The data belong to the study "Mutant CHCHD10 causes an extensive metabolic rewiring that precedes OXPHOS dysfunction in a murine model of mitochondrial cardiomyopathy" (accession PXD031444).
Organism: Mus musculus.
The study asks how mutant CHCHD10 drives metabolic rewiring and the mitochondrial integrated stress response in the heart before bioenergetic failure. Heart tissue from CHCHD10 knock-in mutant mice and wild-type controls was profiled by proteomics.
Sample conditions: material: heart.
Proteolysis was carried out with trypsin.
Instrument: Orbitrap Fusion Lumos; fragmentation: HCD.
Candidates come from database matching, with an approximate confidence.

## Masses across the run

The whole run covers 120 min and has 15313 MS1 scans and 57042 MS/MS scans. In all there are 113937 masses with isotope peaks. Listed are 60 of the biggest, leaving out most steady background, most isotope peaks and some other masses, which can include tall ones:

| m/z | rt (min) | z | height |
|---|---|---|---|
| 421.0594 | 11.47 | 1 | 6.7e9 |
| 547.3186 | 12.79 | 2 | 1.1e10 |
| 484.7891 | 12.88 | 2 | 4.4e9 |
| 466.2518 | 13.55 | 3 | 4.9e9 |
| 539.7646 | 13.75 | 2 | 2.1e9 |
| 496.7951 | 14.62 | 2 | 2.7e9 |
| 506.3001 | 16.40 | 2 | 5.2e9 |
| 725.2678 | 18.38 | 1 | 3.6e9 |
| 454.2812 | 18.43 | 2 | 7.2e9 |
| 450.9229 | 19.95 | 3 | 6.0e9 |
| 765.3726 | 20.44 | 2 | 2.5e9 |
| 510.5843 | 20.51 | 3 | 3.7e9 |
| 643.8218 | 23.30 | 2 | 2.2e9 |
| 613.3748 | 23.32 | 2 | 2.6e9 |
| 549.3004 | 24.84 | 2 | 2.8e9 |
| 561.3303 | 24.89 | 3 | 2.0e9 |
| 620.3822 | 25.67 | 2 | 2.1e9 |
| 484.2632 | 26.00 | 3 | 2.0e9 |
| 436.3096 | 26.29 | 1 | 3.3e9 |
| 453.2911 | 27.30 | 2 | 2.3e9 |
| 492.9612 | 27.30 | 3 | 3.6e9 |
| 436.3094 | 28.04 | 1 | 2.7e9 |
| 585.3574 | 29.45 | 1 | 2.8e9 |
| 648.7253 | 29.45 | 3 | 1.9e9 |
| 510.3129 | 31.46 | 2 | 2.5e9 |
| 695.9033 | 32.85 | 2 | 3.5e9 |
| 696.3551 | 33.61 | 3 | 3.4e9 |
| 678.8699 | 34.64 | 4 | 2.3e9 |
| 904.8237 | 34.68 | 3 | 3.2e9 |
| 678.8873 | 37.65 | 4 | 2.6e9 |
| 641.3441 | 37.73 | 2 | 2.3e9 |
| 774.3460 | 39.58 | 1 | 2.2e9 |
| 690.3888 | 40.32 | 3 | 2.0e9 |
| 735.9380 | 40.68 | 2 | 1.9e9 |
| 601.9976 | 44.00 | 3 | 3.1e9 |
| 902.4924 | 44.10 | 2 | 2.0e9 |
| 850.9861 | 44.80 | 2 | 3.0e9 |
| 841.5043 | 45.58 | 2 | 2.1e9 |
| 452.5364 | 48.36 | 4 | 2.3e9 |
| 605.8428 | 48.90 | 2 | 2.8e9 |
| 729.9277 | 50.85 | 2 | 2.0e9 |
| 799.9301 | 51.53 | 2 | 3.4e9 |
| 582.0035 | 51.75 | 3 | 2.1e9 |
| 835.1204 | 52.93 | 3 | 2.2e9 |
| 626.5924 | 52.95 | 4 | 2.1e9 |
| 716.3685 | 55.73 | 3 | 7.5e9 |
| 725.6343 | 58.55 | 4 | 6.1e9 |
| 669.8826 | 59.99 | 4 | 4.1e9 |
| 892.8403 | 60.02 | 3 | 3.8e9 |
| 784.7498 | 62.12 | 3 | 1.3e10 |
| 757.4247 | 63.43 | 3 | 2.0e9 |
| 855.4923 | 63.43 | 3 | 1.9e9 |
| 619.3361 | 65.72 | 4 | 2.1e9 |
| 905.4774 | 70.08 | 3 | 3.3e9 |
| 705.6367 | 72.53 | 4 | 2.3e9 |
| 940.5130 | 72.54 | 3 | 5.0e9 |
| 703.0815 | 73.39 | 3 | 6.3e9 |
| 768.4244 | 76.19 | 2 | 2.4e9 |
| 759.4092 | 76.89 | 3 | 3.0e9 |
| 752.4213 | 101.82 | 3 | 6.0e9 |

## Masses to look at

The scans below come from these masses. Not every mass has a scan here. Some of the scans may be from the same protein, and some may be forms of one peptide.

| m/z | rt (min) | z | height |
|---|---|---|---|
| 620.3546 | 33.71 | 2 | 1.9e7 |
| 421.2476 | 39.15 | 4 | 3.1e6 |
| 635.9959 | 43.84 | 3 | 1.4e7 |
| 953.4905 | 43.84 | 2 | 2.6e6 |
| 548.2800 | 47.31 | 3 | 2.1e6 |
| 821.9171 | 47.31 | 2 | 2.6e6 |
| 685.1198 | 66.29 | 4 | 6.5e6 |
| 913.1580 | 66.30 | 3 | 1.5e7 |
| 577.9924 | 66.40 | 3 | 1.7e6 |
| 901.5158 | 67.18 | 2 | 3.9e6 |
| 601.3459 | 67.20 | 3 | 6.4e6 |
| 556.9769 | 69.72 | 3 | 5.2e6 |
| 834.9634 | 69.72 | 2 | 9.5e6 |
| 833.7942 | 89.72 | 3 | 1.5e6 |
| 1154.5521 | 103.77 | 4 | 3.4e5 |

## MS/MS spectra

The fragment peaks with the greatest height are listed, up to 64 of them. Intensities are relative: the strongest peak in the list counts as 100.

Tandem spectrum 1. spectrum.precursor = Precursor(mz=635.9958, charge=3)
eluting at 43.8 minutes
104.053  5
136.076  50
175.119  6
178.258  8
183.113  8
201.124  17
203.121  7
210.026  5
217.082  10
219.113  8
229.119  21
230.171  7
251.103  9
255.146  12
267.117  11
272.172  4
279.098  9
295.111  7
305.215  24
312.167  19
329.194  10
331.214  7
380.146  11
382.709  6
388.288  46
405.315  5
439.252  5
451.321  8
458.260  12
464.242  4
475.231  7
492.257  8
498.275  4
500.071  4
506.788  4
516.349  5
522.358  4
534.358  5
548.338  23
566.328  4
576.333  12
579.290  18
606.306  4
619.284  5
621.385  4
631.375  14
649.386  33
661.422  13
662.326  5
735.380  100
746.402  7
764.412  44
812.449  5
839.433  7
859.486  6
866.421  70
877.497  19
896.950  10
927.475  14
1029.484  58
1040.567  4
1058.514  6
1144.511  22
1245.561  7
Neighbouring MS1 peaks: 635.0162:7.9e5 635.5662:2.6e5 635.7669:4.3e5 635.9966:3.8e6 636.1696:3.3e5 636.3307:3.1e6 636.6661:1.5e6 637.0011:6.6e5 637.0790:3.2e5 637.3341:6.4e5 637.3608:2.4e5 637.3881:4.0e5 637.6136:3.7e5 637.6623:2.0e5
Putative peptide: IDK(tmtpro)TDYMVGSYGPR [very strong, 99%]
From: Rho GDP-dissociation inhibitor 1 (Arhgdia, Q99PT1)
Marked peaks: [(735.38, "y7"), (866.42, "y8"), (1029.48, "y9"), (136.08, "imm(Y)"), (764.41, "internal DK(tmtpro)TD"), (649.39, "internal DK(tmtpro)T"), (305.22, "cleaved tag"), (548.34, "internal DK(tmtpro)"), (1144.51, "y10"), (229.12, "b2"), (312.17, "y3-NH3"), (877.50, "b5"), (579.29, "y5"), (201.12, "a2"), (631.38, "internal DK(tmtpro)T-H2O"), (661.42, "b3"), (255.15, "y2-NH3"), (380.15, "internal TDY"), (267.12, "internal YM-CO"), (896.95, "y13 2+"), (217.08, "internal TD"), (329.19, "y3"), (279.10, "internal DY"), (251.10, "internal SY"), (492.26, "y4"), (295.11, "internal YM"), (475.23, "y4-NH3"), (1245.56, "y11"), (839.43, "y12 2+"), (331.21, "b3 2+"), (859.49, "b5-H2O"), (175.12, "y1"), (516.35, "internal K(tmtpro)T-H2O"), (812.45, "internal K(tmtpro)TDY"), (439.25, "b5 2+"), (534.36, "internal K(tmtpro)T"), (104.05, "imm(M)"), (619.28, "y6-NH3"), (1040.57, "b6"), (272.17, "y2")]

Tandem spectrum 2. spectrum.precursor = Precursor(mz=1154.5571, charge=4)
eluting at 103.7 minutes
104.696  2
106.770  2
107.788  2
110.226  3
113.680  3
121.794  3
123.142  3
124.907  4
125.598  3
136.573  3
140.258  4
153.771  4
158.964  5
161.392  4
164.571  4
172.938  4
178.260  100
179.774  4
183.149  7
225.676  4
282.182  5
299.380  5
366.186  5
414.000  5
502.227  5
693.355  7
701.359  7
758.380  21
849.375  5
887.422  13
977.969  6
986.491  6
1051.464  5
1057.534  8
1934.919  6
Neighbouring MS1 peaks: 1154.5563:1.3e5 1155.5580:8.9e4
Putative peptide: not identified

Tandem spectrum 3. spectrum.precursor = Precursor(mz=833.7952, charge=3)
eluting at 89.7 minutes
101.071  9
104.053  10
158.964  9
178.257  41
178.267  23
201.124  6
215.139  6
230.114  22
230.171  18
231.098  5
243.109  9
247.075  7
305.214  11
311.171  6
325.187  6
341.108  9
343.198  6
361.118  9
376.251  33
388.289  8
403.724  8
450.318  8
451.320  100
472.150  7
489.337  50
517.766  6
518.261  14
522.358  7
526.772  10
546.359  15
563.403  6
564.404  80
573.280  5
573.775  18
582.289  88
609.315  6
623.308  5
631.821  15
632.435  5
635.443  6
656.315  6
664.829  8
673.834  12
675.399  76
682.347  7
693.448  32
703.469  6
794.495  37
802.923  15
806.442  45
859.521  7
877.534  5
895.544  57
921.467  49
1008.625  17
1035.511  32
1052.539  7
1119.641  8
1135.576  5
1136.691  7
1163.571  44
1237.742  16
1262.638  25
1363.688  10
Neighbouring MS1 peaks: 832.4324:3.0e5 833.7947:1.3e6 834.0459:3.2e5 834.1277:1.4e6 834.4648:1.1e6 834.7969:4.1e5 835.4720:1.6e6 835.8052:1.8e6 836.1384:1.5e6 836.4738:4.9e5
Putative peptide: (tmtpro)-AIGEMDNQVTQLTTELK(tmtpro) [very strong, 99%]
From: Collectin-11 (Colec11, Q3SXB8)
Marked peaks: [(451.32, "y1"), (564.40, "y2"), (675.40, "b4"), (895.54, "y5"), (489.34, "b2"), (921.47, "b6"), (806.44, "b5"), (1163.57, "b8"), (794.50, "y4"), (376.25, "b1"), (693.45, "y3"), (1035.51, "b7"), (1262.64, "b9"), (230.11, "internal TQ"), (1008.63, "y6"), (1237.74, "y8"), (546.36, "b3"), (305.21, "cleaved tag"), (104.05, "imm(M)"), (1363.69, "b10"), (243.11, "internal NQ"), (361.12, "internal MDN"), (101.07, "imm(Q)"), (1136.69, "y7"), (247.08, "internal MD"), (215.14, "internal LT"), (343.20, "internal TQL"), (201.12, "internal VT"), (325.19, "internal TQL-H2O"), (877.53, "y5-H2O"), (231.10, "internal TE"), (1135.58, "a8")]

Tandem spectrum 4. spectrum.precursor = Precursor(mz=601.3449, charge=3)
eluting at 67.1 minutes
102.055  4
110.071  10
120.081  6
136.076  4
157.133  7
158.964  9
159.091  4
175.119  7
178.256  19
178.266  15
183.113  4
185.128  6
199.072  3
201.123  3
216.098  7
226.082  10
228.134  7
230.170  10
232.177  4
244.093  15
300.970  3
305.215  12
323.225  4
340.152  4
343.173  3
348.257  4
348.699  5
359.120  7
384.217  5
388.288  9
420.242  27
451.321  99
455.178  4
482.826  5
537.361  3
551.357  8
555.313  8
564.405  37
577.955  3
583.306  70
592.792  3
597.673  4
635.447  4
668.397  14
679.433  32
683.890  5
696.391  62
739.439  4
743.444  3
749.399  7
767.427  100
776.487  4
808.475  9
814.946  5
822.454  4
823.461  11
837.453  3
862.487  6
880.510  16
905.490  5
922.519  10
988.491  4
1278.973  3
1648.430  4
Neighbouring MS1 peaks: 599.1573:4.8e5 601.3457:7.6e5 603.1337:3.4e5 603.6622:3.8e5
Putative peptide: (tmtpro)-DYIALNEDLK(tmtpro) [strong, 85%]; alternatively (tmtpro)-DYLALNEDLK(tmtpro) [very weak, 10%]
I/L variants: identical fragment masses.
From: H-2 class I histocompatibility antigen, D-B alpha chain (H2-D1, P01899) (or a close relative)
Marked peaks, taking the likeliest candidate: [(767.43, "b4"), (451.32, "y1"), (583.31, "b2"), (696.39, "b3"), (564.41, "y2"), (679.43, "y3"), (420.24, "b1"), (880.51, "b5"), (244.09, "internal NE"), (668.40, "a3"), (305.22, "cleaved tag"), (922.52, "y5"), (226.08, "internal NE-H2O"), (808.48, "y4"), (555.31, "a2"), (228.13, "internal LN"), (216.10, "internal NE-CO"), (157.13, "internal IA-CO"), (359.12, "internal NED"), (185.13, "internal IA"), (905.49, "y5-NH3"), (136.08, "imm(Y)"), (102.06, "imm(E)")]

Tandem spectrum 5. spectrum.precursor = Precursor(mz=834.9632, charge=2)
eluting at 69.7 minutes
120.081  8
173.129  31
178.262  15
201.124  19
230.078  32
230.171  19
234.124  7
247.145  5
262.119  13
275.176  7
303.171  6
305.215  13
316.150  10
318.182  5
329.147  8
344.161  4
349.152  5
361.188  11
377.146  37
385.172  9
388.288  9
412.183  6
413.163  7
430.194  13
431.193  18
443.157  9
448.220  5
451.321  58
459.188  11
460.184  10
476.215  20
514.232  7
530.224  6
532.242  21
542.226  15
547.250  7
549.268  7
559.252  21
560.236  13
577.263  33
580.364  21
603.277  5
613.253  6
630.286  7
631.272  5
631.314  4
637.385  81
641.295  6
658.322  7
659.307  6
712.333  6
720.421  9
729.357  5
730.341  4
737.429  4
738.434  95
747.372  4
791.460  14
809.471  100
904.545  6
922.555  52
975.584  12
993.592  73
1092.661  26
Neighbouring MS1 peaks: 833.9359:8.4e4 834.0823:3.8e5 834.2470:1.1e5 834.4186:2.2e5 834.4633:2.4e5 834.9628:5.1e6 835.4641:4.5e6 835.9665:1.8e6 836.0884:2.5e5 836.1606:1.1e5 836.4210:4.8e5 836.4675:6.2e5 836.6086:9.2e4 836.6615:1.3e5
Putative peptide: TVDNFVALATGEK(tmtpro) [very strong, 99%]
From: Peptidyl-prolyl cis-trans isomerase B (Ppib, P24369)
Marked peaks: [(809.47, "y5"), (738.43, "y4"), (637.39, "y3"), (993.59, "y7"), (451.32, "y1"), (922.56, "y6"), (377.15, "internal DNF"), (577.26, "b5"), (230.08, "internal DN"), (173.13, "a2"), (1092.66, "y8"), (559.25, "b5-H2O"), (580.36, "y2"), (476.22, "internal VDNF"), (201.12, "b2"), (791.46, "y5-H2O"), (430.19, "b4"), (560.24, "b5-NH3"), (262.12, "internal NF"), (305.22, "cleaved tag"), (975.58, "y7-H2O"), (361.19, "internal NFV"), (316.15, "b3"), (720.42, "y4-H2O"), (120.08, "imm(F)"), (329.15, "internal VDN"), (234.12, "internal NF-CO"), (549.27, "a5"), (413.16, "b4-NH3"), (658.32, "b6-H2O"), (659.31, "b6-NH3"), (412.18, "b4-H2O"), (904.55, "y6-H2O"), (318.18, "internal FVA"), (247.15, "internal FV"), (729.36, "b7-H2O"), (730.34, "b7-NH3"), (747.37, "b7")]

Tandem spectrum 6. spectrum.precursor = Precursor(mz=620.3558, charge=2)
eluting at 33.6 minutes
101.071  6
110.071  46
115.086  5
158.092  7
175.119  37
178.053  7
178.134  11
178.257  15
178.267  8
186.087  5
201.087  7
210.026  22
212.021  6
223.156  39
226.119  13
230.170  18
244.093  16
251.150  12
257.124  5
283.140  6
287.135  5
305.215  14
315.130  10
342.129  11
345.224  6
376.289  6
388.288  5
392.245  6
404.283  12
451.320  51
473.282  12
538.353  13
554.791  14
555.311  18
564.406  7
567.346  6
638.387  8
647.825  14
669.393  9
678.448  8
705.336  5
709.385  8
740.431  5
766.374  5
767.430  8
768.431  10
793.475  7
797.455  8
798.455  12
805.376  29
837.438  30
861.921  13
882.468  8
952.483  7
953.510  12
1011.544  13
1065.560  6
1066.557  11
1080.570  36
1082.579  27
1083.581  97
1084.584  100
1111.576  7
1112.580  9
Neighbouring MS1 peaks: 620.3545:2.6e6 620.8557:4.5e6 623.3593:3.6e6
Putative peptide: (tmtpro)-VYAENAIR [strong, 90%]
From: Charged multivesicular body protein 1a (Chmp1a, Q921W0)
Marked peaks: [(175.12, "y1"), (305.22, "cleaved tag"), (473.28, "y4"), (404.28, "b1"), (638.39, "b3"), (767.43, "b4"), (158.09, "y1-NH3"), (376.29, "a1"), (567.35, "b2")]

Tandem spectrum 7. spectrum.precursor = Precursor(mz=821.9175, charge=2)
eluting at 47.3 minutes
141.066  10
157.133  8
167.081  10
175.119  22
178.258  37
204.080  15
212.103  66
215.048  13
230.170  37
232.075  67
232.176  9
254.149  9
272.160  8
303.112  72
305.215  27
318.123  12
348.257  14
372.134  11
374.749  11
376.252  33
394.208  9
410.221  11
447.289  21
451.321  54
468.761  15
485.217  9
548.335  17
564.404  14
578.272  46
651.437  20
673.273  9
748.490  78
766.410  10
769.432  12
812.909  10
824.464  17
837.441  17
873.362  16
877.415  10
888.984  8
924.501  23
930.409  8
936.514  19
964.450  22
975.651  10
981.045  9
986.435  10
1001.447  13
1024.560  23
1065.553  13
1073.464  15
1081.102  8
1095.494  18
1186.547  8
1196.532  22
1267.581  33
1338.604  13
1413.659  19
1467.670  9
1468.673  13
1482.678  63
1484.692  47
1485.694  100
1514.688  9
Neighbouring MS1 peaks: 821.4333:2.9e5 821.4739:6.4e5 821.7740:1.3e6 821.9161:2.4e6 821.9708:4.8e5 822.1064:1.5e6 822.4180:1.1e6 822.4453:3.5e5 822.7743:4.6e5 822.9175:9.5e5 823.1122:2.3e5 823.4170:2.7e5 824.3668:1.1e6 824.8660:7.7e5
Putative peptide: (tmtpro)-AATMSAVEAATC(cam)R [very strong, 99%]
From: Pyrroline-5-carboxylate reductase 3 (Pycr3, Q9DCC4)
Marked peaks: [(578.27, "y5"), (1267.58, "y12"), (376.25, "b1"), (305.22, "cleaved tag"), (1196.53, "y11"), (964.45, "y9"), (175.12, "y1"), (447.29, "b2"), (936.51, "b7"), (1095.49, "y10"), (837.44, "b6"), (548.34, "b3"), (348.26, "a1"), (1065.55, "b8"), (318.12, "y2-NH3"), (766.41, "b5"), (812.91, "parent-H2O 2+"), (877.42, "y8")]

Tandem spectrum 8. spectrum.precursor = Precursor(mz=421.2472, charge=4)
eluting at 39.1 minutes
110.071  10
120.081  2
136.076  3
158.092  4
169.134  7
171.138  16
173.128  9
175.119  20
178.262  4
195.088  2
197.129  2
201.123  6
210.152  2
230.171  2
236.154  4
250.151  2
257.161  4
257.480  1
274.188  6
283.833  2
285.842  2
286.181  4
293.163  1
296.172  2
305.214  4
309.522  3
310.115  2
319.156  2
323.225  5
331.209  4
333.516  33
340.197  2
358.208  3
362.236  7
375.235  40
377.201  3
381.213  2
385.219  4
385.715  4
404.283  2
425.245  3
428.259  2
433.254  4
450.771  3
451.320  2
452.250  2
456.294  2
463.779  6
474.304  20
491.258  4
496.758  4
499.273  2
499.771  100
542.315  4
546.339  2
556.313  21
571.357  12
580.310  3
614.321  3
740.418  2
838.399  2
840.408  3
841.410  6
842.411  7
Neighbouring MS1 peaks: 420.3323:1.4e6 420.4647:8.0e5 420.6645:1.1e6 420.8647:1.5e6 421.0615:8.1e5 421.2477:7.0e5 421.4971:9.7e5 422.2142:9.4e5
Putative peptide: (tmtpro)-GHDRLDLPVTVR [very strong, 99%]
From: Rho guanine nucleotide exchange factor 2 (Arhgef2, Q60875)
Marked peaks: [(499.77, "b6 2+"), (375.24, "y3"), (333.52, "b6 3+"), (556.31, "b7 2+"), (175.12, "y1"), (474.30, "y4"), (571.36, "y5"), (110.07, "imm(H)"), (173.13, "internal VT-CO"), (362.24, "b1"), (169.13, "internal PV-CO"), (274.19, "y2"), (201.12, "internal VT"), (286.18, "y5 2+"), (433.25, "b5-H2O 2+"), (385.22, "internal DRL"), (257.16, "y2-NH3"), (491.26, "b6-NH3 2+"), (158.09, "y1-NH3"), (385.72, "b4 2+"), (305.21, "cleaved tag"), (377.20, "b4-NH3 2+"), (358.21, "y3-NH3"), (614.32, "b3"), (456.29, "y4-H2O"), (197.13, "internal PV"), (250.15, "b2 2+"), (257.48, "b4 3+")]

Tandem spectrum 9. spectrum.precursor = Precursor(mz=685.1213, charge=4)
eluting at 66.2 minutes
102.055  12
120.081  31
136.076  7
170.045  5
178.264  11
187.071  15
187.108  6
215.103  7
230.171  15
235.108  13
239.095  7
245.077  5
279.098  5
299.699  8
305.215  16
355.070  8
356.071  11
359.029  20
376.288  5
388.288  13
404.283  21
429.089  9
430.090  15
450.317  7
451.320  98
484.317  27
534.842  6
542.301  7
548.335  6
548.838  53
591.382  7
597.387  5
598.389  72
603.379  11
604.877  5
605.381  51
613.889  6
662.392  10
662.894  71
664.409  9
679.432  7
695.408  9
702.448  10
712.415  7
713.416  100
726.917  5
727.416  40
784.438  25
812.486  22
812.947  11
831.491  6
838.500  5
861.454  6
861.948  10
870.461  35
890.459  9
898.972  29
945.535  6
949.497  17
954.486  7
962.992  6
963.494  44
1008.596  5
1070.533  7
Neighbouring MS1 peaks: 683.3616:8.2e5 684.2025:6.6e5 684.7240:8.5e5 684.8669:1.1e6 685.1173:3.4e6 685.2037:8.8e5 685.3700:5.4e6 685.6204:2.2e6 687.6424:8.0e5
Putative peptide: (tmtpro)-VMK(tmtpro)ELDENGDGEVDFK(tmtpro) [very strong, 99%]
From: Protein S100-A1 (S100a1, P56565)
Marked peaks: [(713.42, "y3"), (451.32, "y1"), (598.39, "y2"), (662.89, "b6 2+"), (548.84, "b4 2+"), (605.38, "b5 2+"), (963.49, "b12 2+"), (727.42, "b7 2+"), (870.46, "b10 2+"), (120.08, "imm(F)"), (898.97, "b11 2+"), (484.32, "b3 2+"), (784.44, "b8 2+"), (812.49, "y4"), (404.28, "b1"), (305.22, "cleaved tag"), (187.07, "internal GE"), (102.06, "imm(E)"), (812.95, "b9 2+"), (861.95, "b10-NH3 2+"), (890.46, "b11-NH3 2+"), (695.41, "y3-H2O"), (299.70, "y2 2+"), (954.49, "b12-H2O 2+"), (215.10, "internal VD"), (1070.53, "b14 2+"), (187.11, "internal VD-CO"), (861.45, "b10-H2O 2+"), (245.08, "internal DE"), (376.29, "a1")]

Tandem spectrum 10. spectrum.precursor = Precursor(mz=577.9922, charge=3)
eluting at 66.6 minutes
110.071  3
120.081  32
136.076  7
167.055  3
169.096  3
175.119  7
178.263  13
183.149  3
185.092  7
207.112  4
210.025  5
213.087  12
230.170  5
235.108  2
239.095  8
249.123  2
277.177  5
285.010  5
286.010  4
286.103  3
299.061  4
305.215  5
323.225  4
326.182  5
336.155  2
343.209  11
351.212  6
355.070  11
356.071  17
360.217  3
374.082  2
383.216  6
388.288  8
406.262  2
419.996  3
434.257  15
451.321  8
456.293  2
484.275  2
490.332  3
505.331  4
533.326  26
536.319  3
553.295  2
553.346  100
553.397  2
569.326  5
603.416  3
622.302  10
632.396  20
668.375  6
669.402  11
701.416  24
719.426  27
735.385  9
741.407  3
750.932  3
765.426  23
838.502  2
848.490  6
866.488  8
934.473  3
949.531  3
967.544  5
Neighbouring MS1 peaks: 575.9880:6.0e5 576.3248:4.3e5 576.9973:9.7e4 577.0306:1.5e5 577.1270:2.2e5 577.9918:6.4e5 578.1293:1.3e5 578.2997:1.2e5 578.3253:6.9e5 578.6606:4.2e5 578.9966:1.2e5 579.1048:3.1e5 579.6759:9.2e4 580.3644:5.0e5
Putative peptide: (tmtpro)-EVVSFTPDPLPAR [very strong, 99%]
From: Cytosolic endo-beta-N-acetylglucosaminidase (Engase, Q8BX80)
Marked peaks: [(553.35, "y5"), (120.08, "imm(F)"), (719.43, "b4"), (533.33, "b2"), (701.42, "b4-H2O"), (765.43, "y7"), (632.40, "b3"), (434.26, "b1"), (213.09, "internal PD"), (343.21, "y3"), (866.49, "b5"), (185.09, "internal PD-CO"), (175.12, "y1"), (668.38, "y6"), (383.22, "y7 2+"), (848.49, "b5-H2O"), (277.18, "y5 2+"), (305.22, "cleaved tag"), (326.18, "y3-NH3"), (967.54, "b6"), (505.33, "a2"), (207.11, "internal SF-CO"), (169.10, "internal PA"), (536.32, "y5-NH3"), (949.53, "b6-H2O"), (336.16, "internal SFT"), (838.50, "a5"), (456.29, "y4"), (235.11, "internal SF"), (406.26, "a1"), (249.12, "internal FT")]

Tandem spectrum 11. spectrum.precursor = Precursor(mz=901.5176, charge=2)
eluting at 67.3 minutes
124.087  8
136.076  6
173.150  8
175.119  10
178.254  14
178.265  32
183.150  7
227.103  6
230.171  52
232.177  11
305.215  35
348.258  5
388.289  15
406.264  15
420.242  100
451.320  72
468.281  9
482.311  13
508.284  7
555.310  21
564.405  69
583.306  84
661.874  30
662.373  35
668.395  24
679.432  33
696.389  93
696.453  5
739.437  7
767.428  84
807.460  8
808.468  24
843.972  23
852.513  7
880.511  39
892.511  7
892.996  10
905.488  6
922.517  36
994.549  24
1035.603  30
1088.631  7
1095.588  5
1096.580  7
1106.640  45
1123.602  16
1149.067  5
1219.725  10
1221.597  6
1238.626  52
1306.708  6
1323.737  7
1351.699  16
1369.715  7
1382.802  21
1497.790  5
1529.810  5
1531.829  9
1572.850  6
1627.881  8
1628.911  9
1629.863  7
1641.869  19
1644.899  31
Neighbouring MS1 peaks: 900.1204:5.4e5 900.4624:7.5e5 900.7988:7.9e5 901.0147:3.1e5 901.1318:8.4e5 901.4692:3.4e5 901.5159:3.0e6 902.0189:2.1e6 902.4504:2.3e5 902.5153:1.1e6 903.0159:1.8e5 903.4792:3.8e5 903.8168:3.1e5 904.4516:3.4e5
The same neutral mass as scan 4, in a different charge state and at about the same time. Shared peaks include that scan's b3, b4, b5, y1, y2, y3, y4 and y5.
Putative peptide: (tmtpro)-DYIALNEDLK(tmtpro) [strong, 85%]; alternatively (tmtpro)-DYLALNEDLK(tmtpro) [very weak, 10%]
I/L variants: identical fragment masses.
From: H-2 class I histocompatibility antigen, D-B alpha chain (H2-D1, P01899) (or a close relative)
Marked peaks, taking the likeliest candidate: [(420.24, "b1"), (696.39, "b3"), (767.43, "b4"), (583.31, "b2"), (451.32, "y1"), (564.41, "y2"), (1238.63, "b8"), (1106.64, "y7"), (880.51, "b5"), (922.52, "y5"), (305.22, "cleaved tag"), (679.43, "y3"), (1035.60, "y6"), (994.55, "b6"), (808.47, "y4"), (668.40, "a3"), (555.31, "a2"), (1123.60, "b7"), (1351.70, "b9"), (1219.73, "y8"), (893.00, "parent-NH3 2+"), (739.44, "a4"), (892.51, "parent-H2O 2+"), (1088.63, "y7-H2O"), (852.51, "a5"), (1221.60, "b8-NH3"), (905.49, "y5-NH3"), (136.08, "imm(Y)")]

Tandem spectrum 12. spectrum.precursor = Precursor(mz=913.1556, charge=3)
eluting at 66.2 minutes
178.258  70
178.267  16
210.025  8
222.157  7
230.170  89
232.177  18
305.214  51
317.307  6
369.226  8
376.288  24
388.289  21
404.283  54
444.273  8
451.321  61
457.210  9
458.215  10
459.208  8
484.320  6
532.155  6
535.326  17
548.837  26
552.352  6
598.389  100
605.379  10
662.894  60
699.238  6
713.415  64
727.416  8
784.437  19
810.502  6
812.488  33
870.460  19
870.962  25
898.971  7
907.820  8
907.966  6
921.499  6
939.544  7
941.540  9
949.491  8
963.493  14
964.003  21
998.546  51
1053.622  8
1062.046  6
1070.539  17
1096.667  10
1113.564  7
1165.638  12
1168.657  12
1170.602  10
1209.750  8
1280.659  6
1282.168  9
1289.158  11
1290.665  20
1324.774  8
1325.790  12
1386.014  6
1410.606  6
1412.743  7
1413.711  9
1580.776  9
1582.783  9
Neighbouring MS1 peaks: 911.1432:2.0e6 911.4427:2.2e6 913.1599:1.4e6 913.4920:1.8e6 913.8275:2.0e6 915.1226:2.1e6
The same neutral mass as scan 9, at another charge and at about the same time. The peaks in common include scan 9's b10 2+, b11 2+, b12 2+, b14 2+, y1, y2, y3 and y4.
Putative peptide: (tmtpro)-VMK(tmtpro)ELDENGDGEVDFK(tmtpro) [very strong, 99%]
From: Protein S100-A1 (S100a1, P56565)
Marked peaks: [(598.39, "y2"), (713.42, "y3"), (451.32, "y1"), (662.89, "b6 2+"), (404.28, "b1"), (305.21, "cleaved tag"), (998.55, "y6"), (812.49, "y4"), (548.84, "b4 2+"), (870.96, "b10 2+ 13C"), (376.29, "a1"), (964.00, "b12 2+ 13C"), (784.44, "b8 2+"), (870.46, "b10 2+"), (1070.54, "b14 2+"), (535.33, "b2"), (963.49, "b12 2+"), (1096.67, "b4"), (1170.60, "y8"), (605.38, "b5 2+"), (1209.75, "b5"), (1324.77, "b6"), (727.42, "b7 2+"), (898.97, "b11 2+"), (484.32, "b3 2+")]

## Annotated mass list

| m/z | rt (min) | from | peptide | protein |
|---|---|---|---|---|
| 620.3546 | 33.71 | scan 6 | (tmtpro)-VYAENAIR | Chmp1a |
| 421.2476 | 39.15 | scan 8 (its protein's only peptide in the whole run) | (tmtpro)-GHDRLDLPVTVR | Arhgef2 (rests on one peptide) |
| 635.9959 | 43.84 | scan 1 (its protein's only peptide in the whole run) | IDK(tmtpro)TDYMVGSYGPR | Arhgdia (rests on one peptide) |
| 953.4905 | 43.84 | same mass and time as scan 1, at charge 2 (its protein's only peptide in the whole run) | IDK(tmtpro)TDYMVGSYGPR | Arhgdia (rests on one peptide) |
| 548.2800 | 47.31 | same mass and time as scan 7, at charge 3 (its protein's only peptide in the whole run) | (tmtpro)-AATMSAVEAATC(cam)R | Pycr3 (rests on one peptide) |
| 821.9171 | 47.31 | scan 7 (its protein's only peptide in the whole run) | (tmtpro)-AATMSAVEAATC(cam)R | Pycr3 (rests on one peptide) |
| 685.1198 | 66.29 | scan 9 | (tmtpro)-VMK(tmtpro)ELDENGDGEVDFK(tmtpro) | S100a1 |
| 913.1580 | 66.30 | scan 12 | (tmtpro)-VMK(tmtpro)ELDENGDGEVDFK(tmtpro) | S100a1 |
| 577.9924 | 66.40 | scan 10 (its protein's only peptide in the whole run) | (tmtpro)-EVVSFTPDPLPAR | Engase (rests on one peptide) |
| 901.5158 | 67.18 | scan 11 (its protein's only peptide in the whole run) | (tmtpro)-DYIALNEDLK(tmtpro) | H2-D1 (or a close relative) (rests on one peptide) |
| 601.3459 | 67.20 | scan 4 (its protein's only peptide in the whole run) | (tmtpro)-DYIALNEDLK(tmtpro) | H2-D1 (or a close relative) (rests on one peptide) |
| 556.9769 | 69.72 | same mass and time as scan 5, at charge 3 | TVDNFVALATGEK(tmtpro) | Ppib |
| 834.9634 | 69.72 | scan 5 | TVDNFVALATGEK(tmtpro) | Ppib |
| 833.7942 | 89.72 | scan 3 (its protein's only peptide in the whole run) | (tmtpro)-AIGEMDNQVTQLTTELK(tmtpro) | Colec11 (rests on one peptide) |
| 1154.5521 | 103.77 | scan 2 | unknown | - |